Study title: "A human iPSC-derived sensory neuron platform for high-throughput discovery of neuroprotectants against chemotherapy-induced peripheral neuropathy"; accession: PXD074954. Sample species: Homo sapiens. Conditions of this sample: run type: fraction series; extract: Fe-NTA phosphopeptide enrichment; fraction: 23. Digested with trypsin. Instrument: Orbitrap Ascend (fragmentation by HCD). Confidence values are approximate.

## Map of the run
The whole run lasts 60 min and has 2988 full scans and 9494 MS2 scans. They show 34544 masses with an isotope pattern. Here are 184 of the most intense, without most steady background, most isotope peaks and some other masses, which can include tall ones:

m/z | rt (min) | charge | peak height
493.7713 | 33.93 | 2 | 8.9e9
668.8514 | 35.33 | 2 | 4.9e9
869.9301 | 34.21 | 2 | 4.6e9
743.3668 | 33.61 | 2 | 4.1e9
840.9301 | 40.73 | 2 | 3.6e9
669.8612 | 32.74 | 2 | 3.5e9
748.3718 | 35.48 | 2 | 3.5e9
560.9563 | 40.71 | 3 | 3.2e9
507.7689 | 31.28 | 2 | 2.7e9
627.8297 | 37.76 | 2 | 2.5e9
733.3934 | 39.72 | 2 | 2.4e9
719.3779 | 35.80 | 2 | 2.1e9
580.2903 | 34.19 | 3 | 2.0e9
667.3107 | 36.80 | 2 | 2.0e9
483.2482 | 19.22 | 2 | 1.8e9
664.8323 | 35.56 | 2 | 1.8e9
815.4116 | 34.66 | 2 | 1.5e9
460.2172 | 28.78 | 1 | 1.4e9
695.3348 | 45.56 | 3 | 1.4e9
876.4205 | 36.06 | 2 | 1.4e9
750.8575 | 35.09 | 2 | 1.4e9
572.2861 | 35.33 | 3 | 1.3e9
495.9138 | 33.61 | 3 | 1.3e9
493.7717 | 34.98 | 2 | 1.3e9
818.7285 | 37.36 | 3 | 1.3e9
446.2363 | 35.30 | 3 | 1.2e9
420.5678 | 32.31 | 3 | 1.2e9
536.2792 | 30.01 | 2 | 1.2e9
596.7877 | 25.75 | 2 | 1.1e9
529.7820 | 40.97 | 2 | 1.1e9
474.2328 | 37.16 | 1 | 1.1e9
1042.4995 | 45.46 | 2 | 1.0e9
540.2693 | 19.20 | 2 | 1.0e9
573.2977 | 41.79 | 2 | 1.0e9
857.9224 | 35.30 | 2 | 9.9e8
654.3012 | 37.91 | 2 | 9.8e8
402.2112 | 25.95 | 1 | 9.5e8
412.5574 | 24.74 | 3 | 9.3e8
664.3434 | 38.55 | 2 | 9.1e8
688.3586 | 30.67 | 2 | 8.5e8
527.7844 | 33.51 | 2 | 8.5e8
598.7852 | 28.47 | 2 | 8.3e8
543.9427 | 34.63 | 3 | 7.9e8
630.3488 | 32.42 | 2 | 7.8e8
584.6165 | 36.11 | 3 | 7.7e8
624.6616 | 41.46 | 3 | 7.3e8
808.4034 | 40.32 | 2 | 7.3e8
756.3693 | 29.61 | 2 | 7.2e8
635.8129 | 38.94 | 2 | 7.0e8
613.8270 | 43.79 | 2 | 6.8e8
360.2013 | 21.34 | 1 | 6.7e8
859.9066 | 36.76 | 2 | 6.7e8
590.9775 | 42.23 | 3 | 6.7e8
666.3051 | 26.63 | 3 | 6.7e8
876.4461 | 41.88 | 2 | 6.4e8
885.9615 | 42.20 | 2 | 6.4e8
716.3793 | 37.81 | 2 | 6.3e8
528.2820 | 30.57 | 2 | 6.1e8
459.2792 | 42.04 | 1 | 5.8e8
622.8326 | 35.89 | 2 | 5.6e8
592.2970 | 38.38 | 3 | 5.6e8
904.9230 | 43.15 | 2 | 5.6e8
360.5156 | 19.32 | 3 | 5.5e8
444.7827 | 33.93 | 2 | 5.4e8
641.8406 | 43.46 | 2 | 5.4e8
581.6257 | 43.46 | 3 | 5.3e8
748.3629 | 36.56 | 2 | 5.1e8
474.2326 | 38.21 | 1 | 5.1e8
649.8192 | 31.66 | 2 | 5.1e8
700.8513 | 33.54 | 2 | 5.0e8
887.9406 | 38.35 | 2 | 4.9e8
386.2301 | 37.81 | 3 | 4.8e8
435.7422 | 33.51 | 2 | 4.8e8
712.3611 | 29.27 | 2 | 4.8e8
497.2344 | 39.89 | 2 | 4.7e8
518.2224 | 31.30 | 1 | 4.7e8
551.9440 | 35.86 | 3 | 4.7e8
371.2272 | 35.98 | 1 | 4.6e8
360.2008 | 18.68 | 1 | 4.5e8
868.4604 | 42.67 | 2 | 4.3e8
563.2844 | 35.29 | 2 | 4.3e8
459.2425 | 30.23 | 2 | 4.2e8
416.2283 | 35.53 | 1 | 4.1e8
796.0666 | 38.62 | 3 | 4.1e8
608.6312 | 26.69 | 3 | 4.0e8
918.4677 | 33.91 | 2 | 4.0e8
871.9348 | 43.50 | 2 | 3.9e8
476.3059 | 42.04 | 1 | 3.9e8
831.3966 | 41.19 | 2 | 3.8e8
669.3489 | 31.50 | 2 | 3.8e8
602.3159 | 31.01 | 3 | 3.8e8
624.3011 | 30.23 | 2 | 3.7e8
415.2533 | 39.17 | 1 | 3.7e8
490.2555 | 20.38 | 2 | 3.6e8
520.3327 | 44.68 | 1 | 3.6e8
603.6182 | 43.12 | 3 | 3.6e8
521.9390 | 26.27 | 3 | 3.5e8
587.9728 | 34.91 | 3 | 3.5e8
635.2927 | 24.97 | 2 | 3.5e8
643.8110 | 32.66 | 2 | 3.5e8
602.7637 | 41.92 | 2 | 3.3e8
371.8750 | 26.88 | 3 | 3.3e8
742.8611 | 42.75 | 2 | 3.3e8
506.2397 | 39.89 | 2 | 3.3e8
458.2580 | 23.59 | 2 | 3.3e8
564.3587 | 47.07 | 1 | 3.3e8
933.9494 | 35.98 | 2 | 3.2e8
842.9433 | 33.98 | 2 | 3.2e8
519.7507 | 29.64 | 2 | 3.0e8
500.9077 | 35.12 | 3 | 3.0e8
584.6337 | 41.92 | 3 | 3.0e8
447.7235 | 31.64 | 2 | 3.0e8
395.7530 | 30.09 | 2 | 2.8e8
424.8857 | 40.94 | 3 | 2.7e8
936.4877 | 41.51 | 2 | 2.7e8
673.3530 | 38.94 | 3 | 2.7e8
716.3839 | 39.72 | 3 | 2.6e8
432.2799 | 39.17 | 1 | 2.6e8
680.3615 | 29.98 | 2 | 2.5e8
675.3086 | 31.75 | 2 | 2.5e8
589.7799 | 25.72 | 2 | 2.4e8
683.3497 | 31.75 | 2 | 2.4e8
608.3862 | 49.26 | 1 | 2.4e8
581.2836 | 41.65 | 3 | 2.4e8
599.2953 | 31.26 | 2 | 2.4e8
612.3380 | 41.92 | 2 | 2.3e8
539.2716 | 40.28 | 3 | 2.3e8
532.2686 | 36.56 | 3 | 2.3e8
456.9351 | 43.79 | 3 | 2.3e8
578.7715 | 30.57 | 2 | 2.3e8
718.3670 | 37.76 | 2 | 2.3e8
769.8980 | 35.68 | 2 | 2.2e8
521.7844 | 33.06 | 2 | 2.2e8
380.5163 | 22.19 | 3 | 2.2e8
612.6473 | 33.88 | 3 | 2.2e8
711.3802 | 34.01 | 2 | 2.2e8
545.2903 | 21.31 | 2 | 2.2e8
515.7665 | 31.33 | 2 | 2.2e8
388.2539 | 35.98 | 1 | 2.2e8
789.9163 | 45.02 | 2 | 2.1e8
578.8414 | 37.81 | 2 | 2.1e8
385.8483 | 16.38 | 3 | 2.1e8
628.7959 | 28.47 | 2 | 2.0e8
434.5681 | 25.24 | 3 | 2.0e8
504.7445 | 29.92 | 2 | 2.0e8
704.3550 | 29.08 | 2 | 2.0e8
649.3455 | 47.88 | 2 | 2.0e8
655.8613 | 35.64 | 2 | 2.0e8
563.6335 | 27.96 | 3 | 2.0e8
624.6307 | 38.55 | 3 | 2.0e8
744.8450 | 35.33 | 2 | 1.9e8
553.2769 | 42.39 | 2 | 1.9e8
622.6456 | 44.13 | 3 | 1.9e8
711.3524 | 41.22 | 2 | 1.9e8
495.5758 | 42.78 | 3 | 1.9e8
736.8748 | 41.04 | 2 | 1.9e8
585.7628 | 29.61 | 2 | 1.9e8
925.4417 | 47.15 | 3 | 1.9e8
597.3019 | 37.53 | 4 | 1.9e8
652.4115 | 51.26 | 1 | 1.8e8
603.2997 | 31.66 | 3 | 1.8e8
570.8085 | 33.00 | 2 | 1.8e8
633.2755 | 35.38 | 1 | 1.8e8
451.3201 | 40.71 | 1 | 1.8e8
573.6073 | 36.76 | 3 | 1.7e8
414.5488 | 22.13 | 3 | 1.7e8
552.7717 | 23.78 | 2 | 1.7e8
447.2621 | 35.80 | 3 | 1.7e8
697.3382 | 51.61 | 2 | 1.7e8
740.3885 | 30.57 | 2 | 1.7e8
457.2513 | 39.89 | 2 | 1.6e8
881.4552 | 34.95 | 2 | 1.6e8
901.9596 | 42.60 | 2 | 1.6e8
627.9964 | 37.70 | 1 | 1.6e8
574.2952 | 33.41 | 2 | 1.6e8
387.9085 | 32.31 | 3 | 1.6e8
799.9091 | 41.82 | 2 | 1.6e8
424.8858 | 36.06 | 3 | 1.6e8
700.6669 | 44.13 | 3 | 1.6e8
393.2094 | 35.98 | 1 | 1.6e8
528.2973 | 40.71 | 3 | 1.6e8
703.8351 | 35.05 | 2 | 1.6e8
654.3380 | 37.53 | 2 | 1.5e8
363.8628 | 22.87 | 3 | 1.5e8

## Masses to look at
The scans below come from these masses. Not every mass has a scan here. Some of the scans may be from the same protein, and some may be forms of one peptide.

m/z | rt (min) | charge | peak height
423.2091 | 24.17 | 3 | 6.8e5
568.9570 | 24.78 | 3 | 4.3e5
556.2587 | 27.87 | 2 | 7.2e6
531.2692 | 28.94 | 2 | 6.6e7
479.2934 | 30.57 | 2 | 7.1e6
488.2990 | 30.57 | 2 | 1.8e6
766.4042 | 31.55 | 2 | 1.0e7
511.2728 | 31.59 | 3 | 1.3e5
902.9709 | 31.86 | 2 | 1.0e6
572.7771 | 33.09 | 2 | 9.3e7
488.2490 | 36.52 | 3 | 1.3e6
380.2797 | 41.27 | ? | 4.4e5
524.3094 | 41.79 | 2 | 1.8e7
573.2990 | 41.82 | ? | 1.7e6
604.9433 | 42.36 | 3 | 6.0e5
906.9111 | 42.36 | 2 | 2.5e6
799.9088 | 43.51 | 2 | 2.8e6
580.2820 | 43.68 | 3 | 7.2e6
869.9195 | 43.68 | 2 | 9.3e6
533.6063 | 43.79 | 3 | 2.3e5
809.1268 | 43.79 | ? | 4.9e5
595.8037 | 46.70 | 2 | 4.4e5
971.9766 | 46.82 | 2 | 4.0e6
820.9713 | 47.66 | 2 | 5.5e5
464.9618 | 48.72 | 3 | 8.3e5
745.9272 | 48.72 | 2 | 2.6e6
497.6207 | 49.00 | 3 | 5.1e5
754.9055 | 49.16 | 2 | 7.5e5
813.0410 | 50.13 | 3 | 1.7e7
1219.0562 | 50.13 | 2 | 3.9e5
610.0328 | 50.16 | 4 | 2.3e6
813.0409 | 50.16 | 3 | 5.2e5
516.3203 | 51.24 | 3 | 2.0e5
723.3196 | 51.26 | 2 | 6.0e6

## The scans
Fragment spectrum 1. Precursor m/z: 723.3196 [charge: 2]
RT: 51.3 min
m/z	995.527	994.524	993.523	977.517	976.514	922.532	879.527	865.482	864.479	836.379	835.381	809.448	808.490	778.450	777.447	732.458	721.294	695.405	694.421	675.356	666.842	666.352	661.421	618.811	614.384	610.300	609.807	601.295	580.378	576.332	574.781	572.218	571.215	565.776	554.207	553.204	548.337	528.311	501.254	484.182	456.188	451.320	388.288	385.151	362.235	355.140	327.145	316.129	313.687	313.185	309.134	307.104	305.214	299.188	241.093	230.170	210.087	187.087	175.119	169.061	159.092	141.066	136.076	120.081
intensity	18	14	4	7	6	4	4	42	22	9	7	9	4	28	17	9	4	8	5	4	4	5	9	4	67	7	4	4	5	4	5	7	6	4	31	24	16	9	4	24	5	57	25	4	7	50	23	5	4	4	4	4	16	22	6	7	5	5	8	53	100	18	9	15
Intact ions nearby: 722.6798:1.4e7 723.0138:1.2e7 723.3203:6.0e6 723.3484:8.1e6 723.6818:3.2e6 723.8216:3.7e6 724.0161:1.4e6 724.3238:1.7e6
Leading candidate: [Acetyl]-S[Phospho]GWESYYK[TMTpro] (0.99)
Protein: X-ray repair cross-complementing protein 6 (XRCC6, P12956)
Interpreted peaks: 136.076 immonium Y | 159.092 immonium W | 169.061 b2-H3PO4 | 305.214 tag ion | 316.129 WE internal | 355.140 b3-H3PO4 | 451.320 y1 | 484.182 b4-H3PO4 | 571.215 b5-H3PO4 | 609.807 y7-H2O++ | 610.300 y7-NH3++ | 614.384 y2 | 618.811 y7++ | 777.447 y3 | 864.479 y4 | 993.523 y5

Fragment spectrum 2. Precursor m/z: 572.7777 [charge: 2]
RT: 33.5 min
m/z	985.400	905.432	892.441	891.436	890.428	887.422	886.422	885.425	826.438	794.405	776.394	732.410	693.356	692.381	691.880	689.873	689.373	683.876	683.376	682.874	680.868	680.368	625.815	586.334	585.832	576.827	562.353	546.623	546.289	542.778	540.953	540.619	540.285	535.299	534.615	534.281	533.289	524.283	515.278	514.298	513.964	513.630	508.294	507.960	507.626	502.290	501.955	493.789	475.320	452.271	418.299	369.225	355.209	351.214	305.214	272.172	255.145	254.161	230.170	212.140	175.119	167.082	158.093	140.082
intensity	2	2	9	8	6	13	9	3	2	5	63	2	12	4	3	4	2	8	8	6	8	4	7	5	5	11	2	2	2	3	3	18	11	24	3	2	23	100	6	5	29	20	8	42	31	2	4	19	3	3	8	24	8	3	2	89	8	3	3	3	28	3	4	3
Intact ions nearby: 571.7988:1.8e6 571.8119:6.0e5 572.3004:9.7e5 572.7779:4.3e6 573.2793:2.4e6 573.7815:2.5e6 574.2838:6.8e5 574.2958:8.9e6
Leading candidate: unidentified

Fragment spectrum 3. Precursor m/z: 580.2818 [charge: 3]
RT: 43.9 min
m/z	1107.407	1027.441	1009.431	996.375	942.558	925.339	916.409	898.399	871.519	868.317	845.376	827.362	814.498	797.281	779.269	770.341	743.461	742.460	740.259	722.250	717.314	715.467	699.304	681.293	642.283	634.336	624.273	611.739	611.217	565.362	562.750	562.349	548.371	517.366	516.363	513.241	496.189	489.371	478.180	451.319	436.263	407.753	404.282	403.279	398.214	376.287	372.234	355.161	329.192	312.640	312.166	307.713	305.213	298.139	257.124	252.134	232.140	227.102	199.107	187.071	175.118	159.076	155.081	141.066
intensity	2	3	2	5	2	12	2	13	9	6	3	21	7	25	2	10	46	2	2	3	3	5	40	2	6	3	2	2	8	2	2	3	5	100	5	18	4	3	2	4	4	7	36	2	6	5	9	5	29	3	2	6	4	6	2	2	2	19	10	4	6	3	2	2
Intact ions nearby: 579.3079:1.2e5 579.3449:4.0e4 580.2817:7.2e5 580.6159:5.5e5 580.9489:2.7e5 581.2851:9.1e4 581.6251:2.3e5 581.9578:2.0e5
Leading candidate: [TMTpro]-VLPEAGAGEDS[Phospho]PGR (0.99)
Protein: THAP domain-containing protein 3 (THAP3, Q8WTV1)
Interpreted peaks: 155.081 PG internal | 159.076 GE-CO internal | 175.118 y1 | 187.071 GE internal | 199.107 PE-CO internal | 227.102 PE internal | 232.140 y2 | 257.124 y5-H3PO4++ | 298.139 PEA internal | 305.213 tag ion | 312.166 y3-NH3 | 329.192 y3 | 355.161 PEAG internal | 376.287 a1 | 398.214 y4-H3PO4 | 404.282 b1 | 478.180 y4-H2O | 489.371 a2 | 496.189 y4 | 513.241 y5-H3PO4 | 517.366 b2 | 562.750 y12-H3PO4++ | 611.217 y5 | 611.739 y12++ | 642.283 y6-H3PO4 | 699.304 y7-H3PO4 | 715.467 a4 | 722.250 y6-H2O | 740.259 y6 | 743.461 b4 | 770.341 y8-H3PO4 | 779.269 y7-H2O | 797.281 y7 | 814.498 b5 | 827.362 y9-H3PO4 | 868.317 y8 | 871.519 b6 | 898.399 y10-H3PO4 | 925.339 y9 | 942.558 b7 | 996.375 y10 | 1027.441 y11-H3PO4 | 1107.407 y11-H2O

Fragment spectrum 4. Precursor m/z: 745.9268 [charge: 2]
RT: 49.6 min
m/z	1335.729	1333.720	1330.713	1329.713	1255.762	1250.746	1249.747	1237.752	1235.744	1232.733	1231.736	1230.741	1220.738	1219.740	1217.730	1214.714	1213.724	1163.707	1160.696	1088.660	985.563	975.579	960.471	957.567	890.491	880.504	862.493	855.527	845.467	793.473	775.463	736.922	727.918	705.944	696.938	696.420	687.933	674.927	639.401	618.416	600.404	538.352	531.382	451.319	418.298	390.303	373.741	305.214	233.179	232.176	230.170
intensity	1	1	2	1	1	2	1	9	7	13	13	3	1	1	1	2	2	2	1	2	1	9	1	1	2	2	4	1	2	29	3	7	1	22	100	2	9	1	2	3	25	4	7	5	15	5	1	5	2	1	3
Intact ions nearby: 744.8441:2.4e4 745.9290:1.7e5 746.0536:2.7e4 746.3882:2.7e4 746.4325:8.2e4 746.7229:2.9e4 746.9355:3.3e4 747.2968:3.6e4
Leading candidate: [TMTpro]-LLS[Phospho]PGTSK[TMTpro] (0.99)
Protein: Intersectin-1 (ITSN1, Q15811)
Interpreted peaks: 305.214 tag ion | 390.303 a1 | 418.298 b1 | 451.319 y1 | 531.382 b2 | 538.352 y2 | 600.404 b3-H3PO4 | 639.401 y3 | 696.420 y4 | 696.938 precursor-H3PO4++ | 736.922 precursor-H2O++ | 775.463 y5-H2O | 793.473 y5 | 855.527 b6-H3PO4 | 862.493 y6-H3PO4 | 960.471 y6 | 975.579 y7-H3PO4

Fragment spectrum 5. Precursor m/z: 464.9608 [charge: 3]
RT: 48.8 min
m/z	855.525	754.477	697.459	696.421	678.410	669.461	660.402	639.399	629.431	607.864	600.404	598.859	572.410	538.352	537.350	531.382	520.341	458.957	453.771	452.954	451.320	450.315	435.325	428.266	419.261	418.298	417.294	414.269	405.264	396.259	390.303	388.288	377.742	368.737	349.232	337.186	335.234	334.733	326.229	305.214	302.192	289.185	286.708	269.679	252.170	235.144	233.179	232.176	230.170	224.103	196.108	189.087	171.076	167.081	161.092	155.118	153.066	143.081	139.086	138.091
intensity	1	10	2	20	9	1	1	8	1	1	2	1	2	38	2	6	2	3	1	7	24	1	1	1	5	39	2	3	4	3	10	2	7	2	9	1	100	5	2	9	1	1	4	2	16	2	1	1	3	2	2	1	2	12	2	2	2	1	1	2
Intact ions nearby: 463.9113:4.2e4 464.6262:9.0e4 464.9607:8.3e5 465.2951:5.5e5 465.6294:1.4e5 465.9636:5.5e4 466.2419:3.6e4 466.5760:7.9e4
Relative to scan 4, this peptide measures about 97.98 Da lighter. Shared peaks include that scan's b1, b2, y1, y2, y3 and y4.
Leading candidate: [TMTpro]-LLS[Dehydrated]PGTSK[TMTpro] (0.90)
Protein: Intersectin-1 (ITSN1, Q15811)
Interpreted peaks: 139.086 S[Dehydrated]P-CO internal | 161.092 TS-CO internal | 167.081 S[Dehydrated]P internal | 171.076 TS-H2O internal | 189.087 TS internal | 224.103 S[Dehydrated]PG internal | 269.679 y2++ | 305.214 tag ion | 337.186 LS[Dehydrated]PG internal | 390.303 a1 | 418.298 b1 | 451.320 y1 | 458.957 precursor-H2O+++ | 520.341 y2-H2O | 531.382 b2 | 538.352 y2 | 572.410 a3 | 600.404 b3 | 639.399 y3 | 669.461 a4 | 678.410 y4-H2O | 696.421 y4 | 697.459 b4 | 754.477 b5 | 855.525 b6

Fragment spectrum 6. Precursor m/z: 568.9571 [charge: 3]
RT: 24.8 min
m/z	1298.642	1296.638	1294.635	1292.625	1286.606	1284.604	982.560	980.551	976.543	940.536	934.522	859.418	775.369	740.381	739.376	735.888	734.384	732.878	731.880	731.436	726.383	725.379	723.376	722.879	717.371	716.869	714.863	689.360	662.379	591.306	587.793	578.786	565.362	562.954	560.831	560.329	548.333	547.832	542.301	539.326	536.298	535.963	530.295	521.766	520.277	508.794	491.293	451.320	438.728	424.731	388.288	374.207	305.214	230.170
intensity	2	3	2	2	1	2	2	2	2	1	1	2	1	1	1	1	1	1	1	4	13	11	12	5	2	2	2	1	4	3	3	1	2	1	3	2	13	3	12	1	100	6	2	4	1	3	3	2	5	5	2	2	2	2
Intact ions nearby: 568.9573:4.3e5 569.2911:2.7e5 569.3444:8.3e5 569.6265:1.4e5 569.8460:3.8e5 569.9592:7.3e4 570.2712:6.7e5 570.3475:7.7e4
Leading candidate: [TMTpro]-NGDREPS[Phospho]NK[TMTpro] (0.99)
Protein: DCN1-like protein 3 (DCUN1D3, Q8IWE4)
Interpreted peaks: 305.214 tag ion | 374.207 b4++ | 438.728 b5++ | 451.320 y1 | 508.794 y6-H3PO4++ | 521.766 b7-H3PO4++ | 536.298 precursor-H3PO4+++ | 548.333 y2-NH3 | 562.954 precursor-H2O+++ | 565.362 y2 | 578.786 b8-H3PO4++ | 591.306 b3 | 731.436 y4-H3PO4 | 859.418 b5-NH3 | 1286.606 y8

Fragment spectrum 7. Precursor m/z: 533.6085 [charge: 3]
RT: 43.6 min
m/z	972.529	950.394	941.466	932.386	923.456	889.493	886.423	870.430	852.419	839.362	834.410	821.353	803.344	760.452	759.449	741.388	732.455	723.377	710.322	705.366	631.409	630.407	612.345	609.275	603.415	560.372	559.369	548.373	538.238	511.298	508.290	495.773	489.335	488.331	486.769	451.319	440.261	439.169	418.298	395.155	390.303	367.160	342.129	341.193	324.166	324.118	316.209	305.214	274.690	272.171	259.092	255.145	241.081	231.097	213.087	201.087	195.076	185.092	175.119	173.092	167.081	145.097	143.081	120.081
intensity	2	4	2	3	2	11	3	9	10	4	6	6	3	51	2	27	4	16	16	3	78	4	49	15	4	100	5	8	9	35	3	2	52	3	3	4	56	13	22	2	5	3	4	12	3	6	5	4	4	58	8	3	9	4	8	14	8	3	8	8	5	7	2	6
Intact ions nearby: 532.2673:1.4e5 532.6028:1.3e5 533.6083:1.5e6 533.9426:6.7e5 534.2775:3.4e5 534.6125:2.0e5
Leading candidate: [TMTpro]-LAAAEETAVS[Phospho]PR (0.99)
Protein: Protein PAXX (PAXX, Q9BUH6)
Interpreted peaks: 143.081 AA internal | 145.097 TA-CO internal | 173.092 TA internal | 175.119 y1 | 201.087 AE internal | 213.087 ET-H2O internal | 231.097 ET internal | 241.081 EE-H2O internal | 255.145 y2-NH3 | 259.092 EE internal | 272.171 y2 | 305.214 tag ion | 341.193 y3-H3PO4 | 390.303 a1 | 418.298 b1 | 439.169 y3 | 440.261 y4-H3PO4 | 489.335 b2 | 511.298 y5-H3PO4 | 538.238 y4 | 560.372 b3 | 603.415 a4 | 609.275 y5 | 612.345 y6-H3PO4 | 631.409 b4 | 710.322 y6 | 732.455 a5 | 741.388 y7-H3PO4 | 760.452 b5 | 821.353 y7-H2O | 839.362 y7 | 870.430 y8-H3PO4 | 889.493 b6 | 941.466 y9-H3PO4 | 950.394 y8-H2O | 972.529 b7-H2O

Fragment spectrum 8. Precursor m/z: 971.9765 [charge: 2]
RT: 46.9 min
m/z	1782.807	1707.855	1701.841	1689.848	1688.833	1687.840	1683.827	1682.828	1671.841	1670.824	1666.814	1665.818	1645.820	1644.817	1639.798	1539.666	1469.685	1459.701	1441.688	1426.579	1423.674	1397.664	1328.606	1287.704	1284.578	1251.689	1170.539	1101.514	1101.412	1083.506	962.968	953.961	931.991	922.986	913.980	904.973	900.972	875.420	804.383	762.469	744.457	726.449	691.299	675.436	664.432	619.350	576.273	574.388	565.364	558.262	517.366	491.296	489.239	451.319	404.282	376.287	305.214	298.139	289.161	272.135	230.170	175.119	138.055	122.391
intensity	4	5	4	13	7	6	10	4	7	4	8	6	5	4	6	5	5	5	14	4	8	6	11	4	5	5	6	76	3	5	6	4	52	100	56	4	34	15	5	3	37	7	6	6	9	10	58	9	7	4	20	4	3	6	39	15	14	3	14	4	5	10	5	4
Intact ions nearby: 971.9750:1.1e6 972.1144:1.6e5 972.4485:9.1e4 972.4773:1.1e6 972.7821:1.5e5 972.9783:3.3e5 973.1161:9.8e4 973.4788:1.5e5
Leading candidate: [TMTpro]-VLGTS[Phospho]PEAIDSAENR (0.99)
Protein: Multifunctional protein CAD (CAD, P27708)
Interpreted peaks: 175.119 y1 | 272.135 y2-NH3 | 289.161 y2 | 298.139 PEA internal | 305.214 tag ion | 376.287 a1 | 404.282 b1 | 489.239 y4 | 517.366 b2 | 558.262 y5-H2O | 574.388 b3 | 576.273 y5 | 675.436 b4 | 691.299 y6 | 744.457 b5-H3PO4 | 804.383 y7 | 875.420 y8 | 922.986 precursor-H3PO4++ | 962.968 precursor-H2O++ | 1083.506 y10-H2O | 1101.514 y10 | 1170.539 y11-H3PO4 | 1328.606 y13-H3PO4 | 1426.579 y13 | 1441.688 y14-H3PO4 | 1539.666 y14

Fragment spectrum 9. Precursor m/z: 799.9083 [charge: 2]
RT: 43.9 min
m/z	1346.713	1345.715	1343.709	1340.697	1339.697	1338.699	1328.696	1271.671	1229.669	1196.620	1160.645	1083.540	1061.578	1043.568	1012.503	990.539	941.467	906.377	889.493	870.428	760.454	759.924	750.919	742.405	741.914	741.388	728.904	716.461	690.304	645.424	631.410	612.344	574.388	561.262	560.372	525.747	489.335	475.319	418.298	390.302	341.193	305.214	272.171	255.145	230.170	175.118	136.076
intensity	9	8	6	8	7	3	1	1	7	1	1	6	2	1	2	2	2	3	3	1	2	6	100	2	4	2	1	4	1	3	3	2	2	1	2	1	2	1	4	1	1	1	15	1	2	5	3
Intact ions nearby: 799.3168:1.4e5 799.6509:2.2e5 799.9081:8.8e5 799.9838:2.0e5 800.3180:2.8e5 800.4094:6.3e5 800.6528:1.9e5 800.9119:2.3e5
The same neutral mass as scan 7, in a different charge state and at about the same time. Shared peaks include scan 7's b1, b2, b3, b4, b5, b6, y1 and y2.
Leading candidate: [TMTpro]-LAAAEETAVS[Phospho]PR (0.99)
Protein: Protein PAXX (PAXX, Q9BUH6)
Interpreted peaks: 175.118 y1 | 255.145 y2-NH3 | 272.171 y2 | 305.214 tag ion | 341.193 y3-H3PO4 | 390.302 a1 | 418.298 b1 | 489.335 b2 | 560.372 b3 | 612.344 y6-H3PO4 | 631.410 b4 | 741.388 y7-H3PO4 | 750.919 precursor-H3PO4++ | 760.454 b5 | 870.428 y8-H3PO4 | 889.493 b6 | 941.467 y9-H3PO4 | 990.539 b7 | 1012.503 y10-H3PO4 | 1043.568 b8-H2O | 1061.578 b8 | 1083.540 y11-H3PO4 | 1160.645 b9 | 1229.669 b10-H3PO4

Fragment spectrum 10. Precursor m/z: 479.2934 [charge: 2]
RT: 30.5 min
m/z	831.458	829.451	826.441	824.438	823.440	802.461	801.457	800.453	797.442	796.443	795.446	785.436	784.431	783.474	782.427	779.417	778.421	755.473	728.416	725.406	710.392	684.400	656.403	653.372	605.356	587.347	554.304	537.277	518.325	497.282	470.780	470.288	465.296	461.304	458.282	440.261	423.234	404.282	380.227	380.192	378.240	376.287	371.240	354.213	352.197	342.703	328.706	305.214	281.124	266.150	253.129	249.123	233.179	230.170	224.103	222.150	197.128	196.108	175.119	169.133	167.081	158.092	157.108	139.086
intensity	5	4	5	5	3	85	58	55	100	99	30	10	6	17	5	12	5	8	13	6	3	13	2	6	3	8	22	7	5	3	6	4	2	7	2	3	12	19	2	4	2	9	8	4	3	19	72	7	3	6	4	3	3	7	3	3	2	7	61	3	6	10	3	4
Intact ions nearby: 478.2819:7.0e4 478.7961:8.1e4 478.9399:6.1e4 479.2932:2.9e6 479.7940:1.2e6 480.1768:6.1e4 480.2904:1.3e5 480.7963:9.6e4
Leading candidate: [TMTpro]-VGGS[Dehydrated]PVR (0.90)
Protein: Protein phosphatase 1 regulatory subunit 16A (PPP1R16A, Q96I34)
Interpreted peaks: 157.108 y1-H2O | 158.092 y1-NH3 | 175.119 y1 | 224.103 GS[Dehydrated]P internal | 266.150 S[Dehydrated]PV internal | 281.124 GGS[Dehydrated]P internal | 305.214 tag ion | 354.213 y3-NH3 | 371.240 y3 | 376.287 a1 | 404.282 b1 | 423.234 y4-NH3 | 440.261 y4 | 461.304 b2 | 470.288 precursor-H2O++ | 470.780 precursor-NH3++ | 497.282 y5 | 518.325 b3 | 537.277 y6-NH3 | 554.304 y6 | 587.347 b4 | 656.403 a5 | 684.400 b5 | 755.473 a6 | 783.474 b6

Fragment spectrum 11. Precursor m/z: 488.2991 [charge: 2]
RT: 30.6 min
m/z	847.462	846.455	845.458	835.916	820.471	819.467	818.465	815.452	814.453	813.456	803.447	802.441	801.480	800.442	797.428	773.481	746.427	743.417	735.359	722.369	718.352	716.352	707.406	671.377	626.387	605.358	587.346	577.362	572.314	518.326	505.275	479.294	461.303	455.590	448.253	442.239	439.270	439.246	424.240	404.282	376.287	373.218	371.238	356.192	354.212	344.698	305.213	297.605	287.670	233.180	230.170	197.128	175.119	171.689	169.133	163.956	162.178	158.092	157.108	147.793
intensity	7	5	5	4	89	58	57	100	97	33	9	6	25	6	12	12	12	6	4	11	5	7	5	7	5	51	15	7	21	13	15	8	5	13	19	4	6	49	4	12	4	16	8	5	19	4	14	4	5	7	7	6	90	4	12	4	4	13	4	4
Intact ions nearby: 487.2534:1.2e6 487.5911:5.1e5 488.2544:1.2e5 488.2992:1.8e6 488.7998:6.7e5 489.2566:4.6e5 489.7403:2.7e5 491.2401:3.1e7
Against scan 10, this peptide measures about 18.01 Da heavier. Shared peaks include that scan's b1, b2, b3, y1 and y3. Shifted by that mass: that scan's b4 to 605.358, b6 to 801.480, y6 to 572.314.
Leading candidate: [TMTpro]-VGGSPVR (0.95)
Protein: Protein phosphatase 1 regulatory subunit 16A (PPP1R16A, Q96I34)
Interpreted peaks: 157.108 y1-H2O | 158.092 y1-NH3 | 175.119 y1 | 305.213 tag ion | 354.212 y3-NH3 | 371.238 y3 | 376.287 a1 | 404.282 b1 | 461.303 b2 | 479.294 precursor-H2O++ | 518.326 b3 | 572.314 y6 | 577.362 a4 | 587.346 b4-H2O | 605.358 b4 | 773.481 a6 | 801.480 b6

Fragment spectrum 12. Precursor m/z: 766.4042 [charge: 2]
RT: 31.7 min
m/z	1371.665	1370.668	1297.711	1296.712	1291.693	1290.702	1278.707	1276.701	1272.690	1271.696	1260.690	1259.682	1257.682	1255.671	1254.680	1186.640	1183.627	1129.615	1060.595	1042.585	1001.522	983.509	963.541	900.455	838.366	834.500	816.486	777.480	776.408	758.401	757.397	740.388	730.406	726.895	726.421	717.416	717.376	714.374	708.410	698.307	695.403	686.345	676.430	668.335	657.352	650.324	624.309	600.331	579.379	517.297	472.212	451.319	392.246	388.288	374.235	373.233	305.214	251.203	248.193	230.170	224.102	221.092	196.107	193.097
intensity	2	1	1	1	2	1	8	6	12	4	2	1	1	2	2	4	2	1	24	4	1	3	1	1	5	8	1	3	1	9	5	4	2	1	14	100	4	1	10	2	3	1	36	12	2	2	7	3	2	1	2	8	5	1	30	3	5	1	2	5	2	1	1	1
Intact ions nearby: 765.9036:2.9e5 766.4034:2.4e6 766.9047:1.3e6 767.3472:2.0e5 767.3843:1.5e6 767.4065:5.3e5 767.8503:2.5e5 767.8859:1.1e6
Leading candidate: [TMTpro]-S[Phospho]PEGTPQK[TMTpro] (0.99)
Protein: Zinc finger C3HC-type protein 1 (ZC3HC1, Q86WB0)
Interpreted peaks: 305.214 tag ion | 451.319 y1 | 472.212 b1 | 579.379 y2 | 600.331 b3-H3PO4 | 657.352 b4-H3PO4 | 676.430 y3 | 698.307 b3 | 717.416 precursor-H3PO4++ | 757.397 precursor-H2O++ | 758.401 b5-H3PO4 | 777.480 y4 | 816.486 y5-H2O | 834.500 y5 | 838.366 b5-H2O | 963.541 y6 | 983.509 b7-H3PO4 | 1042.585 y7-H2O | 1060.595 y7

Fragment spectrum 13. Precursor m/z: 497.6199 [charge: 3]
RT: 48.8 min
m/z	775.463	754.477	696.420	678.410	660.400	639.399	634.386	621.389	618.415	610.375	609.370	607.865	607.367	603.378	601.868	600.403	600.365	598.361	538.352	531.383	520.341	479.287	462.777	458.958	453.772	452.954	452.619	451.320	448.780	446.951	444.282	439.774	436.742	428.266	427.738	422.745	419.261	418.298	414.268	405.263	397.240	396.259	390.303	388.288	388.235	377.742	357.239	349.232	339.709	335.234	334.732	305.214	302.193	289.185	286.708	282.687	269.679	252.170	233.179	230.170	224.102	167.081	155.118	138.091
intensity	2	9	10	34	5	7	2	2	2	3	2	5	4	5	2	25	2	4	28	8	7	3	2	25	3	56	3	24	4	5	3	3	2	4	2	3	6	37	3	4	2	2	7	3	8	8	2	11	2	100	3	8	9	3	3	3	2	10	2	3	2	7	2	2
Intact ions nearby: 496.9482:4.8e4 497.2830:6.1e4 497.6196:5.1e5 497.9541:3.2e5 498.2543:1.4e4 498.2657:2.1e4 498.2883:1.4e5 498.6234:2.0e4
Same neutral mass as scan 4, in a different charge state. Shared peaks include that scan's b1, b2, y1, y2, y3 and y4.
Leading candidate: [TMTpro]-LLS[Phospho]PGTSK[TMTpro] (0.99)
Protein: Intersectin-1 (ITSN1, Q15811)
Interpreted peaks: 269.679 y2++ | 305.214 tag ion | 339.709 y4-H2O++ | 388.235 y5-H2O++ | 390.303 a1 | 397.240 y5++ | 418.298 b1 | 451.320 y1 | 520.341 y2-H2O | 531.383 b2 | 538.352 y2 | 600.403 b3-H3PO4 | 621.389 y3-H2O | 639.399 y3 | 678.410 y4-H2O | 696.420 y4 | 754.477 b5-H3PO4 | 775.463 y5-H2O

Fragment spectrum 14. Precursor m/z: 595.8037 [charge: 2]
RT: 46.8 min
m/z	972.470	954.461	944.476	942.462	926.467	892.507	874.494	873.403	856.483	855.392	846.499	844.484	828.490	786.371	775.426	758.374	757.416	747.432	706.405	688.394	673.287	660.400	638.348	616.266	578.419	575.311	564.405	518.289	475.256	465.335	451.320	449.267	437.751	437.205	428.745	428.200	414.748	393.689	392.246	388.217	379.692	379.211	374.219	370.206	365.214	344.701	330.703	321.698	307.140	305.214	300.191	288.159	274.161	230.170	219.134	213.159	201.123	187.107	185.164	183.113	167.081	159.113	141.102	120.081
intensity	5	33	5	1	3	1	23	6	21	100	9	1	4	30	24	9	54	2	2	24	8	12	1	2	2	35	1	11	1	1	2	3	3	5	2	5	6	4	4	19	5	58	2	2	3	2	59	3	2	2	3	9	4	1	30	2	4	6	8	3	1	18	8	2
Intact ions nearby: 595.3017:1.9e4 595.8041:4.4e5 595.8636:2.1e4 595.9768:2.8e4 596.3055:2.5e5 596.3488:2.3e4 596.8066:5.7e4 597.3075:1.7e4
Leading candidate: [TMTpro]-SGS[Phospho]GISVIS (0.99)
Protein: Intersectin-1 (ITSN1, Q15811)
Interpreted peaks: 159.113 SV-CO internal | 185.164 VI-CO internal | 187.107 SV internal | 201.123 y2-H2O | 213.159 VI internal | 219.134 y2 | 300.191 y3-H2O | 305.214 tag ion | 392.246 b1 | 449.267 b2 | 518.289 b3-H3PO4 | 575.311 b4-H3PO4 | 616.266 b3 | 673.287 b4 | 688.394 b5-H3PO4 | 758.374 a5 | 775.426 b6-H3PO4 | 786.371 b5 | 855.392 b6-H2O | 873.403 b6 | 874.494 b7-H3PO4 | 944.476 a7 | 954.461 b7-H2O | 972.470 b7

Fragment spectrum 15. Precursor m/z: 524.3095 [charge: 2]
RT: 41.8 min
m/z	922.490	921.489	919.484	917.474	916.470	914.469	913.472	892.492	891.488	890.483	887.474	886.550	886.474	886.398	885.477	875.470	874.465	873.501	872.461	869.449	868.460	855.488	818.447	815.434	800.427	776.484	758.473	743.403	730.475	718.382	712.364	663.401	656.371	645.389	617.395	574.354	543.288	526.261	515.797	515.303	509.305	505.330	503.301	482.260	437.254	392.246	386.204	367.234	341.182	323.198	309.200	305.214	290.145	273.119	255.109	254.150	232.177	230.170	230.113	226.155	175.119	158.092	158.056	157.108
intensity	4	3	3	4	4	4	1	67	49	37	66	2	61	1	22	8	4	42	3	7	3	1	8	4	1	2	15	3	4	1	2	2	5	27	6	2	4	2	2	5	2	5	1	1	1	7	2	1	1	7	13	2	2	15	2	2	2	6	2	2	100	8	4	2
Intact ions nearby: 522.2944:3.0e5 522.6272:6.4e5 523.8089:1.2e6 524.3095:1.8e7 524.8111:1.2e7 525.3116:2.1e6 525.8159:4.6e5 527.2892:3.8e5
Leading candidate: [TMTpro]-SLS[Dehydrated]AIDR (0.90)
Protein: Apoptosis-inducing factor 1, mitochondrial (AIFM1, O95831)
Interpreted peaks: 157.108 y1-H2O | 158.092 y1-NH3 | 175.119 y1 | 254.150 LS[Dehydrated]A internal | 273.119 y2-NH3 | 290.145 y2 | 305.214 tag ion | 367.234 LS[Dehydrated]AI internal | 386.204 y3-NH3 | 392.246 b1 | 505.330 b2 | 515.303 precursor-H2O++ | 515.797 precursor-NH3++ | 526.261 y5-NH3 | 543.288 y5 | 574.354 b3 | 617.395 a4 | 645.389 b4 | 656.371 y6 | 730.475 a5 | 758.473 b5 | 855.488 b6-H2O | 873.501 b6

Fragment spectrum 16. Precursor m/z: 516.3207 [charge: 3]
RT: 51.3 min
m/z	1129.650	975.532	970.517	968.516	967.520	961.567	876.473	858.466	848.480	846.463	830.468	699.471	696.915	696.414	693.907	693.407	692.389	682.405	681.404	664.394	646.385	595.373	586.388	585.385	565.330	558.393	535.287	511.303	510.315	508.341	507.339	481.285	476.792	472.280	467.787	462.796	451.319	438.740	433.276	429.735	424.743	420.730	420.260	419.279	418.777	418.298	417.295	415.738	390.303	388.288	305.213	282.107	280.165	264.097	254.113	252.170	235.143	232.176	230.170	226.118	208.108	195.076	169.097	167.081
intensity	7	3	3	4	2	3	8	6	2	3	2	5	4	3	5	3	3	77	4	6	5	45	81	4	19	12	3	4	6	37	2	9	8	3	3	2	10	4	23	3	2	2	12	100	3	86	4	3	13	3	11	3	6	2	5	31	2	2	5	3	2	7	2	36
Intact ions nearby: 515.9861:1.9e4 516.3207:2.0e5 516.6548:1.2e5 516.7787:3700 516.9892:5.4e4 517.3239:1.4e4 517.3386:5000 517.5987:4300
Leading candidate: [TMTpro]-IPALS[Dehydrated]PSSGK[TMTpro] (0.80); else [TMTpro]-IPALSPS[Dehydrated]SGK[TMTpro] (0.05)
Protein: Sickle tail protein homolog (KIAA1217, Q5T5P2)
Interpreted peaks under the best match: 167.081 S[Dehydrated]P internal | 169.097 PA internal | 254.113 S[Dehydrated]PS internal | 280.165 LS[Dehydrated]P internal | 305.213 tag ion | 390.303 a1 | 415.738 y6-H2O++ | 418.298 b1 | 424.743 y6++ | 451.319 y1 | 472.280 y7-H2O++ | 481.285 y7++ | 508.341 y2 | 510.315 precursor-H2O+++ | 535.287 PALS[Dehydrated]PS internal | 558.393 a3 | 565.330 y9++ | 586.388 b3 | 595.373 y3 | 664.394 y4-H2O | 682.405 y4 | 699.471 b4 | 830.468 y6-H2O | 848.480 y6 | 961.567 y7 | 1129.650 y9

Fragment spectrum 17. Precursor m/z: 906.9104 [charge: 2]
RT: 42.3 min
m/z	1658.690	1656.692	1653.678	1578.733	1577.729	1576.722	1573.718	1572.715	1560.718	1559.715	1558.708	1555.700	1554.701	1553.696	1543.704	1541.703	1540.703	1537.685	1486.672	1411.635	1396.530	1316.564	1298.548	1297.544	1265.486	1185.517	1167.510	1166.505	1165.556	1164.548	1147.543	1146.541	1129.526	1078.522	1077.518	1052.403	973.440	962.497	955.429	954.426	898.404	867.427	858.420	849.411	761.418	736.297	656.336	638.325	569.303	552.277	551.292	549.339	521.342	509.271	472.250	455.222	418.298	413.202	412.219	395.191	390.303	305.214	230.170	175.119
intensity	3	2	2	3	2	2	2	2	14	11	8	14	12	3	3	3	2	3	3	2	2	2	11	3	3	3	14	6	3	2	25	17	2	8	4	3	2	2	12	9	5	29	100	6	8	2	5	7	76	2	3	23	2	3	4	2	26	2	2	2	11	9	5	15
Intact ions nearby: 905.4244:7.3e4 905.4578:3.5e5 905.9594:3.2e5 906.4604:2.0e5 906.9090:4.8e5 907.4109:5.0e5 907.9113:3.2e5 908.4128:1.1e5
Leading candidate: [TMTpro]-IMPDSNDS[Phospho]PPAER (0.99)
Protein: Spindlin-1 (SPIN1, Q9Y657)
Interpreted peaks: 175.119 y1 | 305.214 tag ion | 390.303 a1 | 395.191 PPAE internal | 418.298 b1 | 455.222 y4-NH3 | 472.250 y4 | 521.342 a2 | 549.339 b2 | 551.292 y5-H2O | 552.277 y5-NH3 | 569.303 y5 | 638.325 y6-H3PO4 | 736.297 y6 | 761.418 b4 | 898.404 precursor-NH3++ | 954.426 y9-H3PO4 | 962.497 b6 | 1052.403 y9 | 1077.518 b7 | 1146.541 b8-H3PO4 | 1166.505 y11-H3PO4 | 1297.544 y12-H3PO4

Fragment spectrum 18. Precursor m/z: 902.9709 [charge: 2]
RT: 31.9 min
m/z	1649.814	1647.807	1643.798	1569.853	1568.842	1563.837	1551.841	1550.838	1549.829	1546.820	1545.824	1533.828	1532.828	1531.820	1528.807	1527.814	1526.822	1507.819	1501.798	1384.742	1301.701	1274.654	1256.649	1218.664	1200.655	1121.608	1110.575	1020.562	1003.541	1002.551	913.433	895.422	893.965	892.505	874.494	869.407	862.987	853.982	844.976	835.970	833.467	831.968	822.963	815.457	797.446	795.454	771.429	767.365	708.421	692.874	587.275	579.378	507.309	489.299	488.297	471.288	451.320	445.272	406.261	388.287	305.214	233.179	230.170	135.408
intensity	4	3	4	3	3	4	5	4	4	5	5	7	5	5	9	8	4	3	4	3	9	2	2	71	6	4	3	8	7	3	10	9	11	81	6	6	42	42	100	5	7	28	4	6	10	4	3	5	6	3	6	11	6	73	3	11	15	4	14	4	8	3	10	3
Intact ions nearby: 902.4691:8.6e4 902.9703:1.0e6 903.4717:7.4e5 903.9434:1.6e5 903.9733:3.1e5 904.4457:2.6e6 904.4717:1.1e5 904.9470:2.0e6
Leading candidate: [TMTpro]-TT[Phospho]PTQPSEQK[TMTpro] (0.99)
Protein: SR-related and CTD-associated factor 4 (SCAF4, O95104)
Interpreted peaks: 305.214 tag ion | 406.261 b1 | 451.320 y1 | 489.299 b2-H3PO4 | 579.378 y2 | 587.275 b2 | 708.421 y3 | 767.365 b4-H2O | 795.454 y4 | 815.457 b5-H3PO4 | 853.982 precursor-H3PO4++ | 874.494 y5-H2O | 892.505 y5 | 893.965 precursor-H2O++ | 895.422 b5-H2O | 913.433 b5 | 1002.551 y6-H2O | 1003.541 y6-NH3 | 1020.562 y6 | 1121.608 y7 | 1200.655 y8-H2O | 1218.664 y8 | 1256.649 b9-H3PO4 | 1301.701 y9-H3PO4

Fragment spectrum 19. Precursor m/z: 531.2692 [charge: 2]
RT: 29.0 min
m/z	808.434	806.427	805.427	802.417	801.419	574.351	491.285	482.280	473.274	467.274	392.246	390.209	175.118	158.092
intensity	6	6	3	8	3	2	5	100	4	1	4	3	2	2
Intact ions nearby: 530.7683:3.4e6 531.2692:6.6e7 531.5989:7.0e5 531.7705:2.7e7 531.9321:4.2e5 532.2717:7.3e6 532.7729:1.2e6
Leading candidate: [TMTpro]-SLS[Phospho]GTGR (0.90)
Protein: Uncharacterized protein KIAA0930 (KIAA0930, Q6ICG6)
Interpreted peaks: 158.092 y1-NH3 | 175.118 y1 | 390.209 y4 | 392.246 b1 | 482.280 precursor-H3PO4++ | 574.351 b3-H3PO4

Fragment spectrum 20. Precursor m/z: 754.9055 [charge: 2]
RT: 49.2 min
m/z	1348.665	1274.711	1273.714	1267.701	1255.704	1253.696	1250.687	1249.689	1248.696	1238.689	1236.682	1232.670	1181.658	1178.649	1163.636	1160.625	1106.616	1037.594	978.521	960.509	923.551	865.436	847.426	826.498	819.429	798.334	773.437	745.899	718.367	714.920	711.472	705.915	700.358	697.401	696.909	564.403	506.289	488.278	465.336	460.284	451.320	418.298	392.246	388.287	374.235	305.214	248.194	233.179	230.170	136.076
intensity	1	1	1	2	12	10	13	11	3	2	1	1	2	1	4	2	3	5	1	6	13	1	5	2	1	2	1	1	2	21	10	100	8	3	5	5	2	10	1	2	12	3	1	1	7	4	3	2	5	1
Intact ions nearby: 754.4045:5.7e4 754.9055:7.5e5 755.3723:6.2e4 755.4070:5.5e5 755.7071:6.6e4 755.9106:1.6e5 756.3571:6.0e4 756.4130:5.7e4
Leading candidate: [TMTpro]-S[Phospho]NPDFLK[TMTpro] (0.99)
Protein: Myosin phosphatase Rho-interacting protein (MPRIP, Q6WCQ1)
Interpreted peaks: 305.214 tag ion | 451.320 y1 | 488.278 b2-H3PO4 | 564.403 y2 | 700.358 b4-H3PO4 | 705.915 precursor-H3PO4++ | 711.472 y3 | 745.899 precursor-H2O++ | 798.334 b4 | 826.498 y4 | 847.426 b5-H3PO4 | 923.551 y5 | 960.509 b6-H3PO4 | 1037.594 y6

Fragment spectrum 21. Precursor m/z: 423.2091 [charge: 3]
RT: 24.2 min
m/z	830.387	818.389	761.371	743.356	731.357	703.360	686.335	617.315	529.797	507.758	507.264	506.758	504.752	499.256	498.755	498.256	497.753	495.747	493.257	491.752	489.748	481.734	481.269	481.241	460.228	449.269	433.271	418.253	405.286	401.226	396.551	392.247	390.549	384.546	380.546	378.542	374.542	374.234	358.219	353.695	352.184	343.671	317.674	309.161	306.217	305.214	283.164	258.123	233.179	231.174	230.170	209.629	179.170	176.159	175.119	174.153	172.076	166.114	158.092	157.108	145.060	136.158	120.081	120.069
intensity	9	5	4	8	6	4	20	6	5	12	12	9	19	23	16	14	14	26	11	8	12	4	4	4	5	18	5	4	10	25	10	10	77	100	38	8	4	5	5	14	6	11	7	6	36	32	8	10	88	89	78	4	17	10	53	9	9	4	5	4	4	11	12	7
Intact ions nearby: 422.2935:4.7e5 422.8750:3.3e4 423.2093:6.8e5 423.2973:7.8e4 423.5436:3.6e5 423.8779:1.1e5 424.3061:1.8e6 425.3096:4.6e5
Leading candidate: [TMTpro]-SGSS[Phospho]FSRR (0.75); else [TMTpro]-SGS[Phospho]SFSRR (0.20)
Protein: Phosphatidylinositol 4-phosphate 5-kinase type-1 alpha (PIP5K1A, Q99755)
Interpreted peaks under the best match: 120.081 immonium F | 157.108 y1-H2O | 158.092 y1-NH3 | 166.114 y2++ | 175.119 y1 | 209.629 y3++ | 283.164 y4++ | 305.214 tag ion | 317.674 y5-H3PO4++ | 390.549 precursor-H3PO4+++ | 392.247 b1 | 401.226 y3-NH3 | 418.253 y3 | 449.269 b2

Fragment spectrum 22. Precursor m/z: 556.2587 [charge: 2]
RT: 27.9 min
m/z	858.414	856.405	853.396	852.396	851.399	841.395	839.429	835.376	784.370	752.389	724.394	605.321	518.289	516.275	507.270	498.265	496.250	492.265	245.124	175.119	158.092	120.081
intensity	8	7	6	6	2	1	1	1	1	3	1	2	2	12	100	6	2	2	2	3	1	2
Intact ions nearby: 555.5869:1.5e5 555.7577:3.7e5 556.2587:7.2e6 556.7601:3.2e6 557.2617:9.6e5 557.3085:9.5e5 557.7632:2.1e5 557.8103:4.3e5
Leading candidate: [TMTpro]-S[Phospho]GSSFSR (0.60); else [TMTpro]-SGS[Phospho]SFSR (0.35)
Protein: Phosphatidylinositol 4-phosphate 5-kinase type-1 alpha (PIP5K1A, Q99755)
Interpreted peaks under the best match: 120.081 immonium F | 158.092 y1-NH3 | 175.119 y1 | 245.124 y2-NH3 | 496.250 y4 | 507.270 precursor-H3PO4++ | 518.289 b3-H3PO4 | 605.321 b4-H3PO4 | 752.389 b5-H3PO4 | 839.429 b6-H3PO4

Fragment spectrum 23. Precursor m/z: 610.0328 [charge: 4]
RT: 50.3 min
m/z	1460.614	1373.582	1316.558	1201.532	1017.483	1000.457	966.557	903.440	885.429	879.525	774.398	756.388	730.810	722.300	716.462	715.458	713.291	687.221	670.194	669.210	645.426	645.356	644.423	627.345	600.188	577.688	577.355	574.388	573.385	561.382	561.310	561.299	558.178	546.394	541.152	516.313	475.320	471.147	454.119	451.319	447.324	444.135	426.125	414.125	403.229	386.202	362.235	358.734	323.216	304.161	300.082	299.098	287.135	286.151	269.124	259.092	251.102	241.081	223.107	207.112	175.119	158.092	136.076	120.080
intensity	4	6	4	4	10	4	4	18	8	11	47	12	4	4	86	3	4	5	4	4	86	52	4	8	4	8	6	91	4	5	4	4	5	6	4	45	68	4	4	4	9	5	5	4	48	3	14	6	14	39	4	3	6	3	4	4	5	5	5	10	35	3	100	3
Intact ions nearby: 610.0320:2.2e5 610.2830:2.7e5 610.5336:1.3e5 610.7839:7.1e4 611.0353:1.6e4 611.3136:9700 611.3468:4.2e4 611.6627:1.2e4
Leading candidate: [TMTpro]-GLVAAYSGDS[Phospho]DNEEELVER (0.98)
Protein: RNA-binding protein 5 (RBM5, P52756)
Interpreted peaks: 136.076 immonium Y | 158.092 y1-NH3 | 175.119 y1 | 223.107 YS-CO internal | 241.081 EE-H2O internal | 251.102 YS internal | 259.092 EE internal | 286.151 y2-H2O | 287.135 y2-NH3 | 304.161 y2 | 362.235 b1 | 386.202 y3-NH3 | 403.229 y3 | 447.324 a2 | 475.320 b2 | 516.313 y4 | 546.394 a3 | 574.388 b3 | 627.345 y5-H2O | 645.356 y5 | 645.426 b4 | 716.462 b5 | 730.810 y13-H3PO4++ | 756.388 y6-H2O | 774.398 y6 | 879.525 b6 | 885.429 y7-H2O | 903.440 y7 | 966.557 b7 | 1000.457 y8-NH3 | 1017.483 y8 | 1201.532 y10-H3PO4 | 1316.558 y11-H3PO4 | 1373.582 y12-H3PO4 | 1460.614 y13-H3PO4

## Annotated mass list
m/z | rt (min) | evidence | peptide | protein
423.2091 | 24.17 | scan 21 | [TMTpro]-SGSS[Phospho]FSRR (site uncertain) | PIP5K1A
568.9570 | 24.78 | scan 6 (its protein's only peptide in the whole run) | [TMTpro]-NGDREPS[Phospho]NK[TMTpro] | DCUN1D3 (rests on one peptide)
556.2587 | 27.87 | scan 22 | [TMTpro]-S[Phospho]GSSFSR (site uncertain) | PIP5K1A
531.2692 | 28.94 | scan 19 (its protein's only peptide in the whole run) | [TMTpro]-SLS[Phospho]GTGR | KIAA0930 (rests on one peptide)
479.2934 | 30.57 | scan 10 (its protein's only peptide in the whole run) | [TMTpro]-VGGS[Dehydrated]PVR | PPP1R16A (rests on one peptide)
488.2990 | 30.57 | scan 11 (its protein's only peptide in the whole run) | [TMTpro]-VGGSPVR | PPP1R16A (rests on one peptide)
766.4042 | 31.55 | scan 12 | [TMTpro]-S[Phospho]PEGTPQK[TMTpro] | ZC3HC1
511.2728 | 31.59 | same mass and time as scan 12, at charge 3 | [TMTpro]-S[Phospho]PEGTPQK[TMTpro] | ZC3HC1
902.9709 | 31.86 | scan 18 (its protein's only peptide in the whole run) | [TMTpro]-TT[Phospho]PTQPSEQK[TMTpro] | SCAF4 (rests on one peptide)
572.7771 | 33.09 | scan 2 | unlabelled | -
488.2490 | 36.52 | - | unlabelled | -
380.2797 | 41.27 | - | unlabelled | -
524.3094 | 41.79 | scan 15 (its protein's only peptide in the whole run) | [TMTpro]-SLS[Dehydrated]AIDR | AIFM1 (rests on one peptide)
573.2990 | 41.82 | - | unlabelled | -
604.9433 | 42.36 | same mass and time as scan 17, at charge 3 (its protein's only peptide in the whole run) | [TMTpro]-IMPDSNDS[Phospho]PPAER | SPIN1 (rests on one peptide)
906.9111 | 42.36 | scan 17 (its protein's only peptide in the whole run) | [TMTpro]-IMPDSNDS[Phospho]PPAER | SPIN1 (rests on one peptide)
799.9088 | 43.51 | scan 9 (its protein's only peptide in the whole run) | [TMTpro]-LAAAEETAVS[Phospho]PR | PAXX (rests on one peptide)
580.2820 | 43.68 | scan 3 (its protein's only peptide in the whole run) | [TMTpro]-VLPEAGAGEDS[Phospho]PGR | THAP3 (rests on one peptide)
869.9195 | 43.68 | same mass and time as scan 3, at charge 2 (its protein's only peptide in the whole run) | [TMTpro]-VLPEAGAGEDS[Phospho]PGR | THAP3 (rests on one peptide)
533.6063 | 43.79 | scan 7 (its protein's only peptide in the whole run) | [TMTpro]-LAAAEETAVS[Phospho]PR | PAXX (rests on one peptide)
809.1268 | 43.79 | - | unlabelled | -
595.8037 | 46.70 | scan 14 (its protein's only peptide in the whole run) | [TMTpro]-SGS[Phospho]GISVIS | ITSN1 (rests on one peptide)
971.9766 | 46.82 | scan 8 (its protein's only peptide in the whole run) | [TMTpro]-VLGTS[Phospho]PEAIDSAENR | CAD (rests on one peptide)
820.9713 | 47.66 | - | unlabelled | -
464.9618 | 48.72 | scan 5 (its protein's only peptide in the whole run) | [TMTpro]-LLS[Dehydrated]PGTSK[TMTpro] | ITSN1 (rests on one peptide)
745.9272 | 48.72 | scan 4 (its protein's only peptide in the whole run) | [TMTpro]-LLS[Phospho]PGTSK[TMTpro] | ITSN1 (rests on one peptide)
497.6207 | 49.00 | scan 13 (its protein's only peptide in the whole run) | [TMTpro]-LLS[Phospho]PGTSK[TMTpro] | ITSN1 (rests on one peptide)
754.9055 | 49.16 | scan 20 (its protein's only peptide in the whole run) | [TMTpro]-S[Phospho]NPDFLK[TMTpro] | MPRIP (rests on one peptide)
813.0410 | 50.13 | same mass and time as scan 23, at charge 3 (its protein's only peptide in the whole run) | [TMTpro]-GLVAAYSGDS[Phospho]DNEEELVER | RBM5 (rests on one peptide)
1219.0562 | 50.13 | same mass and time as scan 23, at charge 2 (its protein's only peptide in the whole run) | [TMTpro]-GLVAAYSGDS[Phospho]DNEEELVER | RBM5 (rests on one peptide)
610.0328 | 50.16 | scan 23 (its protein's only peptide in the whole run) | [TMTpro]-GLVAAYSGDS[Phospho]DNEEELVER | RBM5 (rests on one peptide)
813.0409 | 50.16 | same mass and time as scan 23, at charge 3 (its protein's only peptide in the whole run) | [TMTpro]-GLVAAYSGDS[Phospho]DNEEELVER | RBM5 (rests on one peptide)
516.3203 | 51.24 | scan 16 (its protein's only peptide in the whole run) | [TMTpro]-IPALS[Dehydrated]PSSGK[TMTpro] (site uncertain) | KIAA1217 (rests on one peptide)
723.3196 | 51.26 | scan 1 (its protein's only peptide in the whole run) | [Acetyl]-S[Phospho]GWESYYK[TMTpro] | XRCC6 (rests on one peptide)

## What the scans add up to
- Scans 4, 5, 13 and 14: 2 peptides of Intersectin-1 (ITSN1, Q15811). These scans cover residues 313-321 and 1135-1142 of its 1721 residues.
- Scans 21 and 22: 2 peptides of Phosphatidylinositol 4-phosphate 5-kinase type-1 alpha (PIP5K1A, Q99755). These scans cover residues 465-472 of its 562 residues.